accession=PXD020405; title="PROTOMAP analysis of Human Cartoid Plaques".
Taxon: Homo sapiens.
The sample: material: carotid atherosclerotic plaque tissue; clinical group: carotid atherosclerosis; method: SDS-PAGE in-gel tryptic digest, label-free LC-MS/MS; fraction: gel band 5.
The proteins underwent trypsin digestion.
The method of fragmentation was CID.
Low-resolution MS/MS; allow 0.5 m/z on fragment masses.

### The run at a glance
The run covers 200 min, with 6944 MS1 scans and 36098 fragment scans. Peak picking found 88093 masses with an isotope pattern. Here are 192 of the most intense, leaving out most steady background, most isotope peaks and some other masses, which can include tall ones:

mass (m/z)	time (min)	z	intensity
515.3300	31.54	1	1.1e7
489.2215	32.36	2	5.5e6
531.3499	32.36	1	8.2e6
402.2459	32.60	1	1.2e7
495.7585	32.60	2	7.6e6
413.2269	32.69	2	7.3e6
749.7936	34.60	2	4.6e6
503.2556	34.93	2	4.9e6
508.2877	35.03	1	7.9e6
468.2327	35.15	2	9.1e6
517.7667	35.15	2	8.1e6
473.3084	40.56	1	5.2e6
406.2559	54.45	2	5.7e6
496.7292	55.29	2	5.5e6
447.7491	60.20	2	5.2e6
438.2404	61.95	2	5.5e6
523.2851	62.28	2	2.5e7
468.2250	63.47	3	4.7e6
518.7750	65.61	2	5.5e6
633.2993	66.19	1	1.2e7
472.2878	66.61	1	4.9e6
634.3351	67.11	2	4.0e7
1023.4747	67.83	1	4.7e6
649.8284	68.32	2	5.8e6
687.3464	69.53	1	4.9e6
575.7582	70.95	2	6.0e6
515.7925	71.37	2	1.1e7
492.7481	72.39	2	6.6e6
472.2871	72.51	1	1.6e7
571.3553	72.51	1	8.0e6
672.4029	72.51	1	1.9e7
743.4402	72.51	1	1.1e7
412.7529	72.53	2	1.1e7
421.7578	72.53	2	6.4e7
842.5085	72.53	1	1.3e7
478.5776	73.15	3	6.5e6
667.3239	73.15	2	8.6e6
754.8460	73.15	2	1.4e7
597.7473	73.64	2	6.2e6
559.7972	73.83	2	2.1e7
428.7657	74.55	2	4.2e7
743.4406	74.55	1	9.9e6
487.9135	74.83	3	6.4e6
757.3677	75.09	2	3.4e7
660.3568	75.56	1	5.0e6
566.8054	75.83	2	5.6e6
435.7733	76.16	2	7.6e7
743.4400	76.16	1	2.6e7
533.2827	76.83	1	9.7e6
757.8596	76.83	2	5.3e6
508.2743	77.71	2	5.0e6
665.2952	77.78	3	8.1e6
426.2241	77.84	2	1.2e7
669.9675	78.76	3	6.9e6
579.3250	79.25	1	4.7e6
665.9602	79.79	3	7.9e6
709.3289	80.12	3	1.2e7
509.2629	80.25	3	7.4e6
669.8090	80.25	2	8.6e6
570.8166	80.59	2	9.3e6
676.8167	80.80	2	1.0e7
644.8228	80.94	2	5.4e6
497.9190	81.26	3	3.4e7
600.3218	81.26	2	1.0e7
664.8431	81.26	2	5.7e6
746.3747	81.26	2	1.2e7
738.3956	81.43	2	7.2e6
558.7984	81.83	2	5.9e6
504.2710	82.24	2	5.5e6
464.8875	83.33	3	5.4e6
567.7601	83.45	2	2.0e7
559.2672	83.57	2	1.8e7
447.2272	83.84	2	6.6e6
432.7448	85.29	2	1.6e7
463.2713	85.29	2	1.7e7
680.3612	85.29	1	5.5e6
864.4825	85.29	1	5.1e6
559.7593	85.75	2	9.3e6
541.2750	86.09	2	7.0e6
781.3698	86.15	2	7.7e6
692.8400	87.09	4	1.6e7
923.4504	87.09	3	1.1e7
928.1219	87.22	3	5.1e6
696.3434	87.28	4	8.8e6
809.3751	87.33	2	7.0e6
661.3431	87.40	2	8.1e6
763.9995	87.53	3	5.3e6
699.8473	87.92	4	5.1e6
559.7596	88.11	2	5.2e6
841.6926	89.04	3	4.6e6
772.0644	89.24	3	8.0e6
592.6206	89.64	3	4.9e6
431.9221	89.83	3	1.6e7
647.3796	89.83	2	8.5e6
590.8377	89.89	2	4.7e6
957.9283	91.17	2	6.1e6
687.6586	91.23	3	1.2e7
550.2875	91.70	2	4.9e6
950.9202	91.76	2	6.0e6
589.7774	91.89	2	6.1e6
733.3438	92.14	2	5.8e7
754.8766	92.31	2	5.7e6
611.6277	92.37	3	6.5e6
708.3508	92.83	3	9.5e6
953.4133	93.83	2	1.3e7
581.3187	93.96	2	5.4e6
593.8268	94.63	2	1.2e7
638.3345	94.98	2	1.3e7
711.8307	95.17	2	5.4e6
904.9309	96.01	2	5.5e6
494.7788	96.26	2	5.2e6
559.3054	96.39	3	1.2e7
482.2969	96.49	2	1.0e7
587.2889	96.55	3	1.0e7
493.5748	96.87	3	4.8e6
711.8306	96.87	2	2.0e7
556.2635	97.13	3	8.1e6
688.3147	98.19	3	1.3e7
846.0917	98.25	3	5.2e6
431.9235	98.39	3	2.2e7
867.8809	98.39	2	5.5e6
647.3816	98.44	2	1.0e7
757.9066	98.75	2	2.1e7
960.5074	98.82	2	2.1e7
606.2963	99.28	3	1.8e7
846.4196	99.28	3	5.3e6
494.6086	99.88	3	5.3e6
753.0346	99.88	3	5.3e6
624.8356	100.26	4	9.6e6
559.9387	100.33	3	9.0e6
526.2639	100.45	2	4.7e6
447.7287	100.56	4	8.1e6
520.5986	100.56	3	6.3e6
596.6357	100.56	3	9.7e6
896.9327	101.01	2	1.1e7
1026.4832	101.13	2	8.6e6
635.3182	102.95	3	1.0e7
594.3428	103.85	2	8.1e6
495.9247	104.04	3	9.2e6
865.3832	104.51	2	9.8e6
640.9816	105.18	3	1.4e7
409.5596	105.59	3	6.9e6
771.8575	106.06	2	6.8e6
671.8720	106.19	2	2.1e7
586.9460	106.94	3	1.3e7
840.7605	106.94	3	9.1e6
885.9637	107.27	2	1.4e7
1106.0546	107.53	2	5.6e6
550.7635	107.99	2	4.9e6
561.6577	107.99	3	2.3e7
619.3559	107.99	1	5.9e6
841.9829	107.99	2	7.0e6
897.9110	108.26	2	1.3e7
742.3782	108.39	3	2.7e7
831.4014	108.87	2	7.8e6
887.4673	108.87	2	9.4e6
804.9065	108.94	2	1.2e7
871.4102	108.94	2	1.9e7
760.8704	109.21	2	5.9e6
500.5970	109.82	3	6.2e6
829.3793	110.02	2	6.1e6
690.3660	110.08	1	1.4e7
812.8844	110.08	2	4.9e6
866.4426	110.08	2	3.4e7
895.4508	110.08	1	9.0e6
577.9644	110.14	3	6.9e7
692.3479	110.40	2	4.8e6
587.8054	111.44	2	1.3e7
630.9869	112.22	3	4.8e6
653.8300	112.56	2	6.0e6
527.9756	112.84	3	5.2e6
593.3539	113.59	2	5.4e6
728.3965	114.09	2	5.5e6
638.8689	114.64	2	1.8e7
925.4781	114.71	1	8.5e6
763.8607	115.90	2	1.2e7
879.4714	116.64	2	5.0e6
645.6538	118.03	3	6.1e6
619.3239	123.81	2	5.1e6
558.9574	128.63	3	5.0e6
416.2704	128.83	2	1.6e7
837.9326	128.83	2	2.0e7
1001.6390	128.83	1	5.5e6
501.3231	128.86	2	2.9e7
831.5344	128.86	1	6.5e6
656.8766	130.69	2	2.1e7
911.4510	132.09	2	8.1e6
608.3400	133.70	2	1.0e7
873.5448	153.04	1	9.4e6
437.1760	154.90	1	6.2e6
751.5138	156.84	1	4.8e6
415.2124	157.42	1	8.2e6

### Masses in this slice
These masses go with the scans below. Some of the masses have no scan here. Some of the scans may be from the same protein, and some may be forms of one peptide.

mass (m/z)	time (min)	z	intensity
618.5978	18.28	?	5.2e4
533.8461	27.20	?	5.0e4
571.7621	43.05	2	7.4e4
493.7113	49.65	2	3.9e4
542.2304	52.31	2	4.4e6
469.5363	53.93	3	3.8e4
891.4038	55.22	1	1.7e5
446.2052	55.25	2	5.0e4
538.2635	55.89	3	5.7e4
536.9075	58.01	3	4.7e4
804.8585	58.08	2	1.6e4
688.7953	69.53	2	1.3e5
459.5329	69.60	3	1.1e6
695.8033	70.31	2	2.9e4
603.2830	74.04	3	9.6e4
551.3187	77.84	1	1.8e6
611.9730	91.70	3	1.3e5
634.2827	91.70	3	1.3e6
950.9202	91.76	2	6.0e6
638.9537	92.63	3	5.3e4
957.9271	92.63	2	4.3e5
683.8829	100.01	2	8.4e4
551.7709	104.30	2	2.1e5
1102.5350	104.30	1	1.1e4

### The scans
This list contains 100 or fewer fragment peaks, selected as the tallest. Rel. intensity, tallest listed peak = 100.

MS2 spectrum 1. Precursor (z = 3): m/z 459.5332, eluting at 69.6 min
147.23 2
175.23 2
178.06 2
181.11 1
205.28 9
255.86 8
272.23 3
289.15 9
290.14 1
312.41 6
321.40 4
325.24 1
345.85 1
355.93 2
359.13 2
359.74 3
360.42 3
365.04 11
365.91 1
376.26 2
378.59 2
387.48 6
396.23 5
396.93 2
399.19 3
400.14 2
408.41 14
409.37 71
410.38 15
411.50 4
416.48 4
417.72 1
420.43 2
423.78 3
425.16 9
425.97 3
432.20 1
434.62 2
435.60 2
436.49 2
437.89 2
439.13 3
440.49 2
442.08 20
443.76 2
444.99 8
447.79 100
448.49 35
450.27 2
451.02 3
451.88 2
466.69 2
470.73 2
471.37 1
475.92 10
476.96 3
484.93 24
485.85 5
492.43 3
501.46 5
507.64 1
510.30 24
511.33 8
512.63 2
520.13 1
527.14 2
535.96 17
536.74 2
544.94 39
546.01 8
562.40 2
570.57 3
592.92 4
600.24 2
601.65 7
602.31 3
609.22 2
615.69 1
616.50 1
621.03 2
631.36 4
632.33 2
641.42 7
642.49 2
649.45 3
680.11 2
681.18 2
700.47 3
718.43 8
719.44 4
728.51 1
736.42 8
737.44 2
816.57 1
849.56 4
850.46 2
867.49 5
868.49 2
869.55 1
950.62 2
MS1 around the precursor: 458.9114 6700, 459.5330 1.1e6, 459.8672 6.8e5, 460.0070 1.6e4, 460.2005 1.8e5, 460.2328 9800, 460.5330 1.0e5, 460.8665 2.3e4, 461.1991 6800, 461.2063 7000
Ions assigned: 205.28 [y3++], 255.86 [y4++], 289.15 [b2], 321.40 [y5++], 365.04 [y6++], 376.26 [b3], 408.41 [y7++], 409.37 [y3], 410.38 [y3 M+1], 425.16 [b7-H2O++], 475.92 [b8-H2O++], 484.93 [b8++], 501.46 [y8++], 510.30 [y4], 511.33 [y4 M+1], 535.96 [y9-H2O++], 544.94 [y9++], 631.36 [b5-H2O], 641.42 [y5], 642.49 [y5 M+1], 649.45 [b5], 718.43 [b6-H2O], 719.44 [b6-H2O M+1], 736.42 [b6], 737.44 [b6 M+1], 867.49 [b7], 868.49 [b7 M+1]
Candidates, best first:
1. C[Carbamidomethyl]QSWSSMTPHR	99%

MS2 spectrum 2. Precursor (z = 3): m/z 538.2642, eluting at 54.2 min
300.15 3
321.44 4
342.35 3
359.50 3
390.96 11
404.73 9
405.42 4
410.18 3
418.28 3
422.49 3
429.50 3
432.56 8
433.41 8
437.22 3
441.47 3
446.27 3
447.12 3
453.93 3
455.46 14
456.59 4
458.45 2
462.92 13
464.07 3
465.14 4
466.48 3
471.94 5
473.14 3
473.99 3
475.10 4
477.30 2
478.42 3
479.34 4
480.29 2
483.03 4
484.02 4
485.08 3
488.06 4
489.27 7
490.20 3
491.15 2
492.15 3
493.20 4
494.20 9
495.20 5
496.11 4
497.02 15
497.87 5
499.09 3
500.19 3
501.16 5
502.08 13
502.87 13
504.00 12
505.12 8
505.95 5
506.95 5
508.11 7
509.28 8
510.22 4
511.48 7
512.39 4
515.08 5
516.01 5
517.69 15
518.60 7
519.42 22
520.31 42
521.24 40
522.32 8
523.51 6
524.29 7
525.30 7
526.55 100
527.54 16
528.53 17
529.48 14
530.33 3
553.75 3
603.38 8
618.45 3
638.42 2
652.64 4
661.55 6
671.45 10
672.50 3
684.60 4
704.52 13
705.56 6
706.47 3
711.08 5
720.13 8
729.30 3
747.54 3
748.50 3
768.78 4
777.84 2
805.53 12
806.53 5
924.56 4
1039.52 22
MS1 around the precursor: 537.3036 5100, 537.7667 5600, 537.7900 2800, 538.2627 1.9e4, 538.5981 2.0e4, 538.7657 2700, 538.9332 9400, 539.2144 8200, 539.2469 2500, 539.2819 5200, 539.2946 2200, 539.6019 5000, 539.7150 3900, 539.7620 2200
Ions assigned: 404.73 [b6++ or b10+++], 455.46 [b7++], 462.92 [y11+++ or y8-H2O++], 497.02 [b8-H2O++], 511.48 [b4], 603.38 [y5], 671.45 [b5], 672.50 [b5 M+1], 704.52 [y6], 705.56 [y6 M+1], 720.13 [b12++ or y12-H2O++], 805.53 [y7], 806.53 [y7 M+1]
Candidates, best first:
1. RAPWC[Carbamidomethyl]HTTNSQVR	99%

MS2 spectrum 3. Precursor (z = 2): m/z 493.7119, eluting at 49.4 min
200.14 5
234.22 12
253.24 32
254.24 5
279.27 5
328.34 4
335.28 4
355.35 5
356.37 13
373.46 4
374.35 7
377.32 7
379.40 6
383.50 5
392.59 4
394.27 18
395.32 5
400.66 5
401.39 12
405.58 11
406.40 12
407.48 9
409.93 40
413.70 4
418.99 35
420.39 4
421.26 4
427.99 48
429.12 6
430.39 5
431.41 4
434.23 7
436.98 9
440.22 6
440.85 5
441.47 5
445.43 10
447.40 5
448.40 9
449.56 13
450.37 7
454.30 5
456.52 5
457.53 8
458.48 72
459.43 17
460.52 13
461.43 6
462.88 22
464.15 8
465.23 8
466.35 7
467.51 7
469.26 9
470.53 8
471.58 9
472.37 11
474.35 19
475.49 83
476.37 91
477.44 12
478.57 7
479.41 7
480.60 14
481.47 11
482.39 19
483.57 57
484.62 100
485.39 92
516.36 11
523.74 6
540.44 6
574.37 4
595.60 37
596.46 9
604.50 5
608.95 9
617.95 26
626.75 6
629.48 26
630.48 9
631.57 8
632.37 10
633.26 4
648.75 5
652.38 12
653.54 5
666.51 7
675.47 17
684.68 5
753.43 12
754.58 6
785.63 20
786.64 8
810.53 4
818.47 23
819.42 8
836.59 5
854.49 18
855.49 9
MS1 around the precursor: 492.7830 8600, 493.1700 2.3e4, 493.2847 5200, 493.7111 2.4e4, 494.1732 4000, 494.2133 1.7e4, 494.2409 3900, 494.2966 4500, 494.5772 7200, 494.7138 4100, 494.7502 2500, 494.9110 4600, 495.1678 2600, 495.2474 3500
Ions assigned: 234.22 [y2], 335.28 [y3], 409.93 [y6++], 427.99 [b7++], 454.30 [y4-H2O], 458.48 [y7++], 472.37 [y4], 484.62 [precursor-H2O++], 632.37 [y5], 633.26 [y5 M+1], 652.38 [b5], 653.54 [b5 M+1], 753.43 [b6], 754.58 [b6 M+1], 818.47 [y6], 819.42 [y6 M+1], 854.49 [b7], 855.49 [b7 M+1]
Candidates, best first:
1. APWC[Carbamidomethyl]HTTN	99%

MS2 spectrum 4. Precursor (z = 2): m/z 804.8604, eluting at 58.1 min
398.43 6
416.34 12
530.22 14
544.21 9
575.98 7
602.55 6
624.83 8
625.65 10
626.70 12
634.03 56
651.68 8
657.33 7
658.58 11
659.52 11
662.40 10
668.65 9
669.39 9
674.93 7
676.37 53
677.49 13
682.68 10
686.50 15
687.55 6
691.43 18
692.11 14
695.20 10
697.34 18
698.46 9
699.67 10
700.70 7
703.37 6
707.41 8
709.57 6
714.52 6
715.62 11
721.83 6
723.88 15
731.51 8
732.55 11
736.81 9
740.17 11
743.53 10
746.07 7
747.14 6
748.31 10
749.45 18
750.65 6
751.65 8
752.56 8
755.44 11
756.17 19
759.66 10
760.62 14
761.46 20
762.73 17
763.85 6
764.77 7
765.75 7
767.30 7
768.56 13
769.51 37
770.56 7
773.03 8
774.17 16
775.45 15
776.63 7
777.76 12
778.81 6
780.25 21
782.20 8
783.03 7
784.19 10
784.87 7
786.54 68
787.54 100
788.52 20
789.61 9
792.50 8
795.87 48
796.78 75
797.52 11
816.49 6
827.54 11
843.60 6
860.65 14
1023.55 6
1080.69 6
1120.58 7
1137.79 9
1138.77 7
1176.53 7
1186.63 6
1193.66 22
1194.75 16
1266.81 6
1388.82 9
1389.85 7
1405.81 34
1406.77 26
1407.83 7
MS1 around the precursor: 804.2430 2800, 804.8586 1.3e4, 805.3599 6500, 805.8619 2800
Ions assigned: 398.43 [y4-H2O], 416.34 [y4], 530.22 [y5], 634.03 [y10++], 686.50 [y6], 687.55 [y6 M+1], 691.43 [y11++], 731.51 [b6-H2O], 749.45 [b6], 795.87 [precursor-H2O++], 796.78 [precursor-NH3++], 843.60 [y7-NH3], 860.65 [y7], 1023.55 [y8], 1120.58 [y9-NH3], 1137.79 [y9], 1138.77 [y9 M+1], 1176.53 [b9-NH3], 1193.66 [b9], 1194.75 [b9 M+1], 1266.81 [y10], 1405.81 [b11], 1406.77 [b11 M+1]
Candidates, best first:
1. NLDENYC[Propionamide]RNPDGK	90%

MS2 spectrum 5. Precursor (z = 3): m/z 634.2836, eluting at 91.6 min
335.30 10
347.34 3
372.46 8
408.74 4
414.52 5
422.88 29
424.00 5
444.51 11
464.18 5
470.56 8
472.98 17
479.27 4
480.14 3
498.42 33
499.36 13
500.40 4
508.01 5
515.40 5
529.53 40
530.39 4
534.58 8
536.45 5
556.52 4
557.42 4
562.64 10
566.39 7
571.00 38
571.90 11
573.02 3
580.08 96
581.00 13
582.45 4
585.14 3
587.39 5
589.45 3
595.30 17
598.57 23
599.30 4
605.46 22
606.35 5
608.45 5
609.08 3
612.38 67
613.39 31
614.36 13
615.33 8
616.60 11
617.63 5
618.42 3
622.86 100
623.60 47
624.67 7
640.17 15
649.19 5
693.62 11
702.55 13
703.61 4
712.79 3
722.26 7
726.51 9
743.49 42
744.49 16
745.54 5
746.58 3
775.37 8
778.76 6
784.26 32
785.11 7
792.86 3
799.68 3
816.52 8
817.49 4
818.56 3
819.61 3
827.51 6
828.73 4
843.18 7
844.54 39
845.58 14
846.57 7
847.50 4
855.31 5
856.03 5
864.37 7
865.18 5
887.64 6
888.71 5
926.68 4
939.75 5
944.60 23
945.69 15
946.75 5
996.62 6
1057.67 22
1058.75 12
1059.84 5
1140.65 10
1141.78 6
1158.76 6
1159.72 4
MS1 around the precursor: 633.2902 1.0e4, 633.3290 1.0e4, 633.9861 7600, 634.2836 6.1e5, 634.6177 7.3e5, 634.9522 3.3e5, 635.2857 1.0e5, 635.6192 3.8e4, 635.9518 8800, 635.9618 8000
Ions assigned: 335.30 [y2], 422.88 [y6++], 444.51 [b8++], 472.98 [b9++], 498.42 [y3], 499.36 [y3 M+1], 529.53 [b10++], 571.00 [b11-H2O++], 580.08 [b11++], 587.39 [b5-H2O], 605.46 [b5], 606.35 [b5 M+1], 612.38 [y4], 613.39 [y4 M+1], 640.17 [y11-H2O++], 693.62 [b13-H2O++], 702.55 [b6 or b13++], 726.51 [y5-NH3], 743.49 [y5], 744.49 [y5 M+1], 784.26 [b14++], 816.52 [b7], 817.49 [b7 M+1], 827.51 [y6-NH3], 844.54 [y6], 845.58 [y6 M+1], 887.64 [b8], 944.60 [b9], 945.69 [b9 M+1], 1057.67 [b10], 1058.75 [b10 M+1], 1158.76 [b11], 1159.72 [b11 M+1]
Candidates, best first:
1. TPENYPNAGLTMNYC[Carbamidomethyl]R	99%

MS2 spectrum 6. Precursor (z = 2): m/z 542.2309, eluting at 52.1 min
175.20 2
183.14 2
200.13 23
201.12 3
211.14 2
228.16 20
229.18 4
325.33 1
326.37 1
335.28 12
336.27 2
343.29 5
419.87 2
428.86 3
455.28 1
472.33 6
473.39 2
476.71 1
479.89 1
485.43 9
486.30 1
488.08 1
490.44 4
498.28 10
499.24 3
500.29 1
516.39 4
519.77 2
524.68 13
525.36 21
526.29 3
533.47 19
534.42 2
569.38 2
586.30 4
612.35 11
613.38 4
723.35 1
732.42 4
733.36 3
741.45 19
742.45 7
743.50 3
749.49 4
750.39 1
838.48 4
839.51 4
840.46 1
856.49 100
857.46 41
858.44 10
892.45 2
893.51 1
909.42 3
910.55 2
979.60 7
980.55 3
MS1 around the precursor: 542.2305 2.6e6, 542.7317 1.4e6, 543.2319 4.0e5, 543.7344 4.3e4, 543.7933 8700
Against scan 4, this peptide measures about 525.26 Da lighter. Recurring here: scan 4's b6. Shifted by that mass, divided by the ion's charge: that scan's y7 to 335.28 (y2 here), y8 to 498.28 (y3 here), y9 to 612.35 (y4 here), y10 to 741.45 (y5 here), y11++ to 428.86 (y6++ here).
Ions assigned: 175.20 [y1], 200.13 [a2], 211.14 [b2-NH3], 228.16 [b2], 335.28 [y2], 343.29 [b3], 428.86 [y6++], 472.33 [b4], 473.39 [b4 M+1], 485.43 [y7++], 498.28 [y3], 499.24 [y3 M+1], 533.47 [precursor-H2O++], 569.38 [b5-NH3], 586.30 [b5], 612.35 [y4], 613.38 [y4 M+1], 732.42 [b6-NH3], 733.36 [b6-NH3 M+1], 741.45 [y5], 742.45 [y5 M+1], 749.49 [b6], 750.39 [b6 M+1], 838.48 [y6-H2O], 856.49 [y6], 857.46 [y6 M+1], 892.45 [b7-NH3], 893.51 [b7-NH3 M+1], 909.42 [b7]
Candidates, best first:
1. NLDENYC[Carbamidomethyl]R	99%

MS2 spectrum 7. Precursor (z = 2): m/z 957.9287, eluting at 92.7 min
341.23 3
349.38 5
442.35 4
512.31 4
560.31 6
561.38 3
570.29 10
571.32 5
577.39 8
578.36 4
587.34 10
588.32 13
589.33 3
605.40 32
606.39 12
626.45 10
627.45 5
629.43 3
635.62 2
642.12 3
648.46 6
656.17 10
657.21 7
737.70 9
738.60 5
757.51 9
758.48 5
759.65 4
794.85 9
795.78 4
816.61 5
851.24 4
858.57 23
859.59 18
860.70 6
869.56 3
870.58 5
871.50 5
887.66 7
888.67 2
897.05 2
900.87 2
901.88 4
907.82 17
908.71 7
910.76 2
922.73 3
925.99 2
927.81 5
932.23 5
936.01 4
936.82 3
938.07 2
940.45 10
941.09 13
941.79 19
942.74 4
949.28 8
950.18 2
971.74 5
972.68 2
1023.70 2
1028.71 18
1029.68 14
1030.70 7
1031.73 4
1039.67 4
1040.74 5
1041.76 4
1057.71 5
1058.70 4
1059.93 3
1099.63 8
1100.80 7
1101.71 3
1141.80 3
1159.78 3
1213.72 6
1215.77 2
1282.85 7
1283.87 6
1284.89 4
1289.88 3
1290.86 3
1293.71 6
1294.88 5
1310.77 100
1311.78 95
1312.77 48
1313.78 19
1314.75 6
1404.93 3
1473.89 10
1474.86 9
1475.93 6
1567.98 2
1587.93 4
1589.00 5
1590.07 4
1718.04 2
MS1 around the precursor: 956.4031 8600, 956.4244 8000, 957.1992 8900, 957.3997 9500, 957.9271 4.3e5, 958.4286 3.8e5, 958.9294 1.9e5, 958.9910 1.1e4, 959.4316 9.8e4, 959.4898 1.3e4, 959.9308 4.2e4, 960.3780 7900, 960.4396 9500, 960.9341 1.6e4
Against scan 5, this peptide measures about 14.01 Da heavier. Recurring here: scan 5's b5, b7, b8 and b10. Moved by the same mass: that scan's y2 to 349.38, y3 to 512.31, y4 to 626.45, y5 to 757.51, y6 to 858.57.
Ions assigned: 349.38 [y2], 442.35 [b4], 512.31 [y3], 577.39 [a5], 587.34 [b5-H2O], 588.32 [b5-NH3], 589.33 [b5-NH3 M+1], 605.40 [b5], 606.39 [b5 M+1], 626.45 [y4], 627.45 [y4 M+1], 656.17 [y11++], 737.70 [y12++], 757.51 [y5], 758.48 [y5 M+1], 794.85 [y13++], 816.61 [b7], 858.57 [y6], 869.56 [b8-H2O], 870.58 [b8-NH3], 887.66 [b8], 888.67 [b8 M+1], 907.82 [y15++], 949.28 [precursor-H2O++], 971.74 [y7], 972.68 [y7 M+1], 1028.71 [y8], 1029.68 [y8 M+1], 1039.67 [b10-H2O], 1040.74 [b10-NH3], 1041.76 [b10-NH3 M+1], 1057.71 [b10], 1058.70 [b10 M+1], 1099.63 [y9], 1100.80 [y9 M+1], 1213.72 [y10], 1289.88 [b12], 1290.86 [b12 M+1], 1293.71 [y11-NH3], 1294.88 [y11-NH3 M+1], 1310.77 [y11], 1311.78 [y11 M+1], 1473.89 [y12], 1474.86 [y12 M+1], 1587.93 [y13], 1589.00 [y13 M+1]
Candidates, best first:
1. TPENYPNAGLTMNYC[Carbamidomethyl]R[Methyl]	90%

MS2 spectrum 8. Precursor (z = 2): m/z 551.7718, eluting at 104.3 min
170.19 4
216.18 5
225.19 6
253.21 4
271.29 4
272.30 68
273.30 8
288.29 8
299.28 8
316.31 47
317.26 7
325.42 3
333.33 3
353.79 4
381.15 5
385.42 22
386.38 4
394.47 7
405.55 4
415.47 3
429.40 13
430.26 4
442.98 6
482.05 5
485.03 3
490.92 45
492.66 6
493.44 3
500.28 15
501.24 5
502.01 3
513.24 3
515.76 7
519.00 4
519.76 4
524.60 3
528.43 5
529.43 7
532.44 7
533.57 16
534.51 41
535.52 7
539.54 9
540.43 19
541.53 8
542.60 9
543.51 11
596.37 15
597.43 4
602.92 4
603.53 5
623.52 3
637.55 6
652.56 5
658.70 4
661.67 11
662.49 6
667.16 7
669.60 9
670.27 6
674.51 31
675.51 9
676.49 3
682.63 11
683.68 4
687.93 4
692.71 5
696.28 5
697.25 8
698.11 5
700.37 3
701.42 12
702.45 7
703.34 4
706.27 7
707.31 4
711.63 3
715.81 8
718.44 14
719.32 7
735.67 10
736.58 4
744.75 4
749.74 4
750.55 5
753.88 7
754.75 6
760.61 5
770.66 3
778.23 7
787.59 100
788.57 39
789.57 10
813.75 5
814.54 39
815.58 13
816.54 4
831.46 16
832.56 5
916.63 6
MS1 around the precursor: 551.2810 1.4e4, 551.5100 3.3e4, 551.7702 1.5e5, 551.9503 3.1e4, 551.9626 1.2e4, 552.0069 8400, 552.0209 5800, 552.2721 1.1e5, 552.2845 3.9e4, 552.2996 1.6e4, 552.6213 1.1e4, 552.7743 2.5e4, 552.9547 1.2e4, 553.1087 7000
Ions assigned: 272.30 [y2], 288.29 [a2], 299.28 [b2-NH3], 316.31 [b2], 385.42 [y3], 386.38 [y3 M+1], 429.40 [b3], 430.26 [b3 M+1], 674.51 [y5], 675.51 [y5 M+1], 718.44 [b5], 719.32 [b5 M+1], 787.59 [y6], 788.57 [y6 M+1], 831.46 [b6], 832.56 [b6 M+1], 916.63 [y7]
Candidates, best first:
1. WELC[Propionamide]DIPR	90%

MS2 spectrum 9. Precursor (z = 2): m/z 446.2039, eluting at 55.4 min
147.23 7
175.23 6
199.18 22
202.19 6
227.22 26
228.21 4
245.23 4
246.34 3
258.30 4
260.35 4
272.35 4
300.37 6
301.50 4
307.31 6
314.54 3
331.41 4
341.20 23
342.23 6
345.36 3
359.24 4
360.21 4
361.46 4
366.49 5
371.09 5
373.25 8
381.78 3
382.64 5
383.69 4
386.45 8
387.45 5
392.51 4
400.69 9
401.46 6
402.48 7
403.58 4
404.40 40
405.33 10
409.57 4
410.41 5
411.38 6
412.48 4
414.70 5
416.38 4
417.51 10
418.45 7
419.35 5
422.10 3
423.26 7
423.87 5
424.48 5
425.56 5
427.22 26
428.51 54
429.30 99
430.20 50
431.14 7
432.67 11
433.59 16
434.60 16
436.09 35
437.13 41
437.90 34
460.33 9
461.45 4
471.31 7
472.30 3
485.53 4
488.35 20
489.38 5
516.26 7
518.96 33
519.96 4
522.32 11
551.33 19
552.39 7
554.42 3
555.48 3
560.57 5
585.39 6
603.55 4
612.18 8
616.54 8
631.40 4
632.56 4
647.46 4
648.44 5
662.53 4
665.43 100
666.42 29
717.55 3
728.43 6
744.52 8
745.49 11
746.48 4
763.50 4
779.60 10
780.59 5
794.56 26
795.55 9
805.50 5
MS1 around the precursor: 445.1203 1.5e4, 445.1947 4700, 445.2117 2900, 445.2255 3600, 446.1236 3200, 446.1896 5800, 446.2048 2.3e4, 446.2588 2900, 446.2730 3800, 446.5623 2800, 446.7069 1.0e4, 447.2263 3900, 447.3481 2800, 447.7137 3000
Ions assigned: 147.23 [y1], 199.18 [a2], 227.22 [b2], 307.31 [y2], 341.20 [b3], 404.40 [y3], 405.33 [y3 M+1], 437.13 [precursor-H2O++], 460.33 [a4], 471.31 [b4-NH3], 488.35 [b4], 489.38 [b4 M+1], 551.33 [y4], 552.39 [y4 M+1], 585.39 [b5], 665.43 [y5], 666.42 [y5 M+1], 728.43 [b6-NH3], 745.49 [b6], 746.48 [b6 M+1], 794.56 [y6], 795.55 [y6 M+1]
Candidates, best first:
1. PENFPC[Carbamidomethyl]K	99%

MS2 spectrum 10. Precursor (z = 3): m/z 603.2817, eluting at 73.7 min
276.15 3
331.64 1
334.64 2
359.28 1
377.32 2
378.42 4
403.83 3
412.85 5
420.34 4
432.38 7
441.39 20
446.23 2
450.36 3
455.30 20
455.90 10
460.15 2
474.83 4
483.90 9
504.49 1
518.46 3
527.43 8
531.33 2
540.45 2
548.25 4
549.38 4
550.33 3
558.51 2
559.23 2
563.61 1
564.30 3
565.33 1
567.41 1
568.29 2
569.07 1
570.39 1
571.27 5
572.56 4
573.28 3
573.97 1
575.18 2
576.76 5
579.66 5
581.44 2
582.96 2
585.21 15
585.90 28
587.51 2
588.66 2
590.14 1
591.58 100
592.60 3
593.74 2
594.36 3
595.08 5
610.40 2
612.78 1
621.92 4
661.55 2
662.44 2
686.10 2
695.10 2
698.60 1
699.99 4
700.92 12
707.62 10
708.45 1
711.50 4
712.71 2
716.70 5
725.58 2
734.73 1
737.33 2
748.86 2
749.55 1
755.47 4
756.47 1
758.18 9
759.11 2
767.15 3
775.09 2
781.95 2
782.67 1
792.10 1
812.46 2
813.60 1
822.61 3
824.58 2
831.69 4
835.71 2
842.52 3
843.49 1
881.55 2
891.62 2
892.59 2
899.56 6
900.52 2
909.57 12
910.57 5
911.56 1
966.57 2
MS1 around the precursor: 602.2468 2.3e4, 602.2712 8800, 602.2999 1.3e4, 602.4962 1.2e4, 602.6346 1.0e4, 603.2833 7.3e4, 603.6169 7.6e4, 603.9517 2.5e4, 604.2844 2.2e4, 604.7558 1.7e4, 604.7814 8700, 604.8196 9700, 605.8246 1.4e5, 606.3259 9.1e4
Ions assigned: 276.15 [b2], 377.32 [b3], 420.34 [y3], 441.39 [b9-H2O++], 455.30 [y7++], 483.90 [y8++], 707.62 [y13-H2O++], 711.50 [y5], 755.47 [b7], 756.47 [b7 M+1], 758.18 [y14-H2O++], 842.52 [b8], 843.49 [b8 M+1], 899.56 [b9], 900.52 [b9 M+1], 909.57 [y7], 910.57 [y7 M+1], 966.57 [y8]
Candidates, best first:
1. C[Propionamide]TTPPPSSGPTYQC[Carbamidomethyl]LK	75%

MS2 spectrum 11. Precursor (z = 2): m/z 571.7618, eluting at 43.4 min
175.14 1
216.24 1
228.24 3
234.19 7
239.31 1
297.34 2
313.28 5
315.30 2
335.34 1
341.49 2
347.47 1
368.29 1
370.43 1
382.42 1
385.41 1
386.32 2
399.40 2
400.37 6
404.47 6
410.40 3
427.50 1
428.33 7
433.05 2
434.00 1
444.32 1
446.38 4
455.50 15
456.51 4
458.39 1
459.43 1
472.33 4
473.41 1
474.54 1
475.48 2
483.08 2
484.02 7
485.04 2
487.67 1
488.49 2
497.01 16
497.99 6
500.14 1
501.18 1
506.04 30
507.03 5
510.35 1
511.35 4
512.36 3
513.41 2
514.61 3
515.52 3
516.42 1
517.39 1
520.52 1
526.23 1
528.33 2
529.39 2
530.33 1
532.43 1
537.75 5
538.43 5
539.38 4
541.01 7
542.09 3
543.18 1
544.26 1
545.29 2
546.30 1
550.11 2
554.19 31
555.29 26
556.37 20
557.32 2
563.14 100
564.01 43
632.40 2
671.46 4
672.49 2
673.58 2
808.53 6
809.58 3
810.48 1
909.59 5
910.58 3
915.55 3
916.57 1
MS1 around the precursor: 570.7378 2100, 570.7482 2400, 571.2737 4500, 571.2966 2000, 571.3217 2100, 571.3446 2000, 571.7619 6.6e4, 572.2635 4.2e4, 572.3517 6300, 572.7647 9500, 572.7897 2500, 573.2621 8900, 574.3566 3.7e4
Relative to scan 3, the neutral mass is about 156.10 Da heavier. Shared peaks include that scan's y2, y4 and y5. Moved by the same mass, divided by the ion's charge: that scan's b5 to 808.53 (b6 here), b6 to 909.59 (b7 here), b7++ to 506.04 (b8++ here).
Ions assigned: 228.24 [b2], 234.19 [y2], 455.50 [b7++], 472.33 [y4], 473.41 [y4 M+1], 497.01 [b8-H2O++], 506.04 [b8++], 511.35 [b4], 563.14 [precursor-H2O++], 632.40 [y5], 671.46 [b5], 672.49 [b5 M+1], 808.53 [b6], 809.58 [b6 M+1], 909.59 [b7], 910.58 [b7 M+1], 915.55 [y7], 916.57 [y7 M+1]
Candidates, best first:
1. RAPWC[Carbamidomethyl]HTTN	95%

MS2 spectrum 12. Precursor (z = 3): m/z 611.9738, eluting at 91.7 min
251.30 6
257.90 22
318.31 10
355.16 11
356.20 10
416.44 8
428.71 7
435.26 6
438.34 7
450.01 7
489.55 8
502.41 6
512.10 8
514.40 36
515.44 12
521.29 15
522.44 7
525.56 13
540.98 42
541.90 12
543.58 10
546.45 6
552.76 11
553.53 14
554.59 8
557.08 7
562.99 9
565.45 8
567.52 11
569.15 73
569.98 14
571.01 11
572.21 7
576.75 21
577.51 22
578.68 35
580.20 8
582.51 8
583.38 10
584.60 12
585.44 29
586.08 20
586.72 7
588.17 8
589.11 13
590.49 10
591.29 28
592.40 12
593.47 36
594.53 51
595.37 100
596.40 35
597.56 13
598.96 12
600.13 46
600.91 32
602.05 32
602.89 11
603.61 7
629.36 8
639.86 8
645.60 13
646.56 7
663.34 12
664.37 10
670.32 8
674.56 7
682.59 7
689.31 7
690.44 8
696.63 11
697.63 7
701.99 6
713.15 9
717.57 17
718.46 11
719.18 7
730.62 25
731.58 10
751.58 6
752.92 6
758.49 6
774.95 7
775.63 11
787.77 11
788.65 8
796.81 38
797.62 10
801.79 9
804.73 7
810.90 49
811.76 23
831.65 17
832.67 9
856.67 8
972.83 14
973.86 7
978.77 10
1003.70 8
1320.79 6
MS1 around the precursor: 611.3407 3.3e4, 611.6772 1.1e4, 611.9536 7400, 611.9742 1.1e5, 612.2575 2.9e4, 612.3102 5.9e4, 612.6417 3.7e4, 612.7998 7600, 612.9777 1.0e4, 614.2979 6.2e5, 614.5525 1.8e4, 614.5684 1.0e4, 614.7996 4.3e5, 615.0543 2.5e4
Ions assigned: 257.90 [y4++], 416.44 [y7++], 502.41 [b7++], 514.40 [y4], 515.44 [y4 M+1], 569.15 [y13+++], 594.53 [b9-H2O++], 603.61 [b9++], 629.36 [y5], 682.59 [b5], 730.62 [y6], 731.58 [y6 M+1], 796.81 [y12++], 831.65 [y7], 832.67 [y7 M+1], 856.67 [b6], 978.77 [y8], 1003.70 [b7], 1320.79 [b10]
Candidates, best first:
1. ELRPWC[Propionamide]FTTDPNKR	75%

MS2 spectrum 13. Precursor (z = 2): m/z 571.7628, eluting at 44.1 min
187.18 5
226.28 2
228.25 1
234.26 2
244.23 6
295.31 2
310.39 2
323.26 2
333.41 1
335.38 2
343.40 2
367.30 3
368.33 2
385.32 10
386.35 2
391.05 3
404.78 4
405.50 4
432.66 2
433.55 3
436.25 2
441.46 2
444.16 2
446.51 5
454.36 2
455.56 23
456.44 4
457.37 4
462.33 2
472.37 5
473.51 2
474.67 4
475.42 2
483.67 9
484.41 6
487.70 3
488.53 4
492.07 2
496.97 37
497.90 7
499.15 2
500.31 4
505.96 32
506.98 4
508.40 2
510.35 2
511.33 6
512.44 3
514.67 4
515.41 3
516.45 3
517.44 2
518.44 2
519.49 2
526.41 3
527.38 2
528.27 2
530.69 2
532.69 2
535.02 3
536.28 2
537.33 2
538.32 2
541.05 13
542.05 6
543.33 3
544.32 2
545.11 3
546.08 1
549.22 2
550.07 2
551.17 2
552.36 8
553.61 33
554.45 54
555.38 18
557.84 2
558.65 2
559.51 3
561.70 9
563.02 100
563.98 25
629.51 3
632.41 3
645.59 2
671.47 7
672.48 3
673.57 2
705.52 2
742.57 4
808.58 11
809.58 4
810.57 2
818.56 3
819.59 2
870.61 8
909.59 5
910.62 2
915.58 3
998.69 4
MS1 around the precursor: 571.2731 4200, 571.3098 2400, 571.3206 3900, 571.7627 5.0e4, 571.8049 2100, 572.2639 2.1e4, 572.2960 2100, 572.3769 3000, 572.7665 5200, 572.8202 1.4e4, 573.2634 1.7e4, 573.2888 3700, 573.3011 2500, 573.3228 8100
The same precursor as scan 11. Recurring here: that scan's b5, b6, b7, b7++, b8++, y4, y5 and y7.
Ions assigned: 455.56 [b7++], 472.37 [y4], 473.51 [y4 M+1], 496.97 [b8-H2O++], 505.96 [b8++], 511.33 [b4], 563.02 [precursor-H2O++], 632.41 [y5], 671.47 [b5], 672.48 [b5 M+1], 808.58 [b6], 809.58 [b6 M+1], 818.56 [y6], 819.59 [y6 M+1], 909.59 [b7], 910.62 [b7 M+1], 915.58 [y7]
Candidates, best first:
1. RAPWC[Carbamidomethyl]HTTN	99%

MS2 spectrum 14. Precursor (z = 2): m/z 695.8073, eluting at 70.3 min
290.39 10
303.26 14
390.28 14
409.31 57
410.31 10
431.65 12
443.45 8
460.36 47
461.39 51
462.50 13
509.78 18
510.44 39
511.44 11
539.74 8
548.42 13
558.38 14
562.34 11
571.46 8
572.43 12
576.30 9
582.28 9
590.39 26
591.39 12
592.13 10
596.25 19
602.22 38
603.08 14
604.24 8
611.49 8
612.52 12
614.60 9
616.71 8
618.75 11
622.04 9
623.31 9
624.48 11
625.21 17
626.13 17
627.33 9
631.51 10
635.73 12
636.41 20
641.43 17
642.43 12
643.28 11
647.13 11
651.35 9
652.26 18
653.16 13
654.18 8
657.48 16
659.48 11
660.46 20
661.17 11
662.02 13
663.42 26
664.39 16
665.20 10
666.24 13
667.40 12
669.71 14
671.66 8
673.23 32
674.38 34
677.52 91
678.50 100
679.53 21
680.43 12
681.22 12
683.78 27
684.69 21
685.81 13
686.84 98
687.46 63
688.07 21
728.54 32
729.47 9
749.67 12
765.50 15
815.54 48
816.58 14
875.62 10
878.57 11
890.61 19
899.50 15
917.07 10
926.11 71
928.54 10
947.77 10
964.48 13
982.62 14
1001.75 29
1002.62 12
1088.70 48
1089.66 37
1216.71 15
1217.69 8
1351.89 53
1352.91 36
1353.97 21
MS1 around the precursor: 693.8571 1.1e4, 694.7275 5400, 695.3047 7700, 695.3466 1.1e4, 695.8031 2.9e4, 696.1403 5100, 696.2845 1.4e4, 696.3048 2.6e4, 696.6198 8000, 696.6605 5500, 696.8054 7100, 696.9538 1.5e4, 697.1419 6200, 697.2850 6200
Against scan 1, this peptide measures about 14.02 Da heavier. The peaks in common include scan 1's y3, y4 and y5. Shifted by that mass: that scan's b2 to 303.26, b3 to 390.28, b5 to 663.42.
Ions assigned: 303.26 [b2], 390.28 [b3], 409.31 [y3], 410.31 [y3 M+1], 510.44 [y4], 511.44 [y4 M+1], 548.42 [a4], 558.38 [b4-H2O], 576.30 [b4], 624.48 [y5-NH3], 641.43 [y5], 663.42 [b5], 686.84 [precursor-H2O++], 728.54 [y6], 729.47 [y6 M+1], 815.54 [y7], 816.58 [y7 M+1], 964.48 [b8-H2O], 982.62 [b8], 1001.75 [y8], 1002.62 [y8 M+1], 1088.70 [y9], 1089.66 [y9 M+1], 1216.71 [y10], 1217.69 [y10 M+1]
Candidates, best first:
1. C[Propionamide]QSWSSMTPHR	75%

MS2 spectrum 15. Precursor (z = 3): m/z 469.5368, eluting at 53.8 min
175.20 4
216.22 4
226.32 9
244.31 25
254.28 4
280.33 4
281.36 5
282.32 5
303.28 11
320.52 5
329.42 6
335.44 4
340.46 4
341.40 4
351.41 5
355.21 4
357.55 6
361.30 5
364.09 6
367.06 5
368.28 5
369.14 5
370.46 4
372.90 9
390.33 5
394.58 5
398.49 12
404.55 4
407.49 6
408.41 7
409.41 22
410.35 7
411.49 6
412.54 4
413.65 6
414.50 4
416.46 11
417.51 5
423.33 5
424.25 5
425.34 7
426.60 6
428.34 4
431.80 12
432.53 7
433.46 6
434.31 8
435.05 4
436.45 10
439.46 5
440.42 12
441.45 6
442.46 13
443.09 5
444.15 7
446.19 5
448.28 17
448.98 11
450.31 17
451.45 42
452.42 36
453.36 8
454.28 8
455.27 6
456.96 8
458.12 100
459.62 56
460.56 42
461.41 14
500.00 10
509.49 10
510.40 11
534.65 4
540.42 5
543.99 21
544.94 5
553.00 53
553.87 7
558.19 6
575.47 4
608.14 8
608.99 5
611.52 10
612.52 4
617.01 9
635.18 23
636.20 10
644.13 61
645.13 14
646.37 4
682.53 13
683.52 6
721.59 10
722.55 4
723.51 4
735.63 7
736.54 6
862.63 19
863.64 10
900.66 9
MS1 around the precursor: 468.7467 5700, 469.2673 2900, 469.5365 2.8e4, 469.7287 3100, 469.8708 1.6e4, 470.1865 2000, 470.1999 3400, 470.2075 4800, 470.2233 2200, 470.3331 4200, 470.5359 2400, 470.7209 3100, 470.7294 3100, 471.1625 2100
Compared with scan 1, the neutral mass is about 30.01 Da heavier. The peaks in common include that scan's y3 and y4. Shifted by that mass, divided by the ion's charge: scan 1's b8++ to 500.00.
Ions assigned: 175.20 [y1], 303.28 [b2], 372.90 [y6++], 390.33 [b3], 409.41 [y3], 410.35 [y3 M+1], 416.46 [y7++], 440.42 [b7-H2O++], 500.00 [b8++], 509.49 [y8++], 510.40 [y4], 553.00 [y9++], 617.01 [y10++ or b10++]
Candidates, best first:
1. C[Propionamide]QSWSSM[Oxidation]TPHR	70%

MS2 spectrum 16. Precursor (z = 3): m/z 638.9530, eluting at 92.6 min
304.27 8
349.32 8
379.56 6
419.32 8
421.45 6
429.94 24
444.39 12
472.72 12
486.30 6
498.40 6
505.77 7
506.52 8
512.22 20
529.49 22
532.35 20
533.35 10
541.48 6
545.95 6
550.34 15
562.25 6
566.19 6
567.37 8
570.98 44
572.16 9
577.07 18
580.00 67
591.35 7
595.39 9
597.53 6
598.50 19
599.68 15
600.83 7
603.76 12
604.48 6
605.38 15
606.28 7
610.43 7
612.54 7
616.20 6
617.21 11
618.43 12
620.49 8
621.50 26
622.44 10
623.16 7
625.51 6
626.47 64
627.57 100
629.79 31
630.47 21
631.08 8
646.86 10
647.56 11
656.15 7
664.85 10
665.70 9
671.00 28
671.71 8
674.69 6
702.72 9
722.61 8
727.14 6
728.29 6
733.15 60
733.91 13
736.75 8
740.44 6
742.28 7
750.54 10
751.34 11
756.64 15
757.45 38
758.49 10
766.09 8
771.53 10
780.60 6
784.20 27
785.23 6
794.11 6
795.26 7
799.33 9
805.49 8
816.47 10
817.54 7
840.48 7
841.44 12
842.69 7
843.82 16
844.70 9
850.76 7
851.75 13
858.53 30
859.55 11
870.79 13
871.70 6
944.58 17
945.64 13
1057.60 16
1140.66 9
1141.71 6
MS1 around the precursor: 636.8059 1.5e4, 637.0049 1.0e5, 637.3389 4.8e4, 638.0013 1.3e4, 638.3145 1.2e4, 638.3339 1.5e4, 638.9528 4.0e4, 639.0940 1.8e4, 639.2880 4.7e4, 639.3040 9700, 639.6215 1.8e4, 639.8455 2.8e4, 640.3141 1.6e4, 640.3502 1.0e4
Relative to scan 5, this peptide measures about 14.01 Da heavier. Recurring here: scan 5's b5, b7, b8++, b9, b10, b10++, b11++ and b14++. Shifted by that mass: that scan's y2 to 349.32, y3 to 512.22, y4 to 626.47, y5 to 757.45, y6 to 858.53.
Ions assigned: 349.32 [y2], 429.94 [y6++], 444.39 [b8++], 512.22 [y3], 529.49 [b10++], 550.34 [y9++], 570.98 [b11-H2O++], 580.00 [b11++], 605.38 [b5], 606.28 [b5 M+1], 626.47 [y4], 656.15 [y11++], 702.72 [b13++], 740.44 [y5-NH3], 757.45 [y5], 758.49 [y5 M+1], 784.20 [b14++], 816.47 [b7], 840.48 [y6-H2O], 841.44 [y6-NH3], 858.53 [y6], 859.55 [y6 M+1], 944.58 [b9], 945.64 [b9 M+1], 1057.60 [b10], 1140.66 [b11-H2O], 1141.71 [b11-H2O M+1]
Candidates, best first:
1. TPENYPNAGLTMNYC[Propionamide]R	75%

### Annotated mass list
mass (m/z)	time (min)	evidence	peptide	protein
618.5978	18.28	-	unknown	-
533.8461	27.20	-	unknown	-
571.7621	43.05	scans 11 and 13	RAPWC[Carbamidomethyl]HTTN	PLG
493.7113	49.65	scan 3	APWC[Carbamidomethyl]HTTN	PLG
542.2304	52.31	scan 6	NLDENYC[Carbamidomethyl]R	PLG
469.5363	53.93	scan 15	C[Propionamide]QSWSSM[Oxidation]TPHR (uncertain)	PLG (or a close relative), if the peptide is right
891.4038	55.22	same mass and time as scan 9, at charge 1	PENFPC[Carbamidomethyl]K	PLG
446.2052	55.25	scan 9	PENFPC[Carbamidomethyl]K	PLG
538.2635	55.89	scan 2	RAPWC[Carbamidomethyl]HTTNSQVR	PLG
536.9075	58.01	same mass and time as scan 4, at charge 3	NLDENYC[Propionamide]RNPDGK	PLG
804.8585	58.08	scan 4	NLDENYC[Propionamide]RNPDGK	PLG
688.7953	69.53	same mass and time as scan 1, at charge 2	C[Carbamidomethyl]QSWSSMTPHR	PLG (or a close relative)
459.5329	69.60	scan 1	C[Carbamidomethyl]QSWSSMTPHR	PLG (or a close relative)
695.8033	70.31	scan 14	C[Propionamide]QSWSSMTPHR (uncertain)	PLG (or a close relative), if the peptide is right
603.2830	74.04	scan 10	C[Propionamide]TTPPPSSGPTYQC[Carbamidomethyl]LK (uncertain)	PLG, if the peptide is right
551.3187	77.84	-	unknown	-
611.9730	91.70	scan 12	ELRPWC[Propionamide]FTTDPNKR (uncertain)	PLG, if the peptide is right
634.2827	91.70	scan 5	TPENYPNAGLTMNYC[Carbamidomethyl]R	PLG
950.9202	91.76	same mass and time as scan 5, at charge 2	TPENYPNAGLTMNYC[Carbamidomethyl]R	PLG
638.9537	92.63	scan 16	TPENYPNAGLTMNYC[Propionamide]R (uncertain)	PLG, if the peptide is right
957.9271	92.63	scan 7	TPENYPNAGLTMNYC[Carbamidomethyl]R[Methyl]	PLG
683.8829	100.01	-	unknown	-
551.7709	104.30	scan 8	WELC[Propionamide]DIPR	PLG
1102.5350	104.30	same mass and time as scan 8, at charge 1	WELC[Propionamide]DIPR	PLG

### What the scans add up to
- Scans 1, 2, 3, 4, 5, 6, 7, 8, 9, 11 and 13: 9 peptides of Plasminogen (PLG, P00747). These scans cover residues 254-261, 311-343, 398-408 and 412-427 of its 810 residues. 1 of the peptides could also come from a close relative. Scans 10, 12, 14, 15 and 16 may belong here too.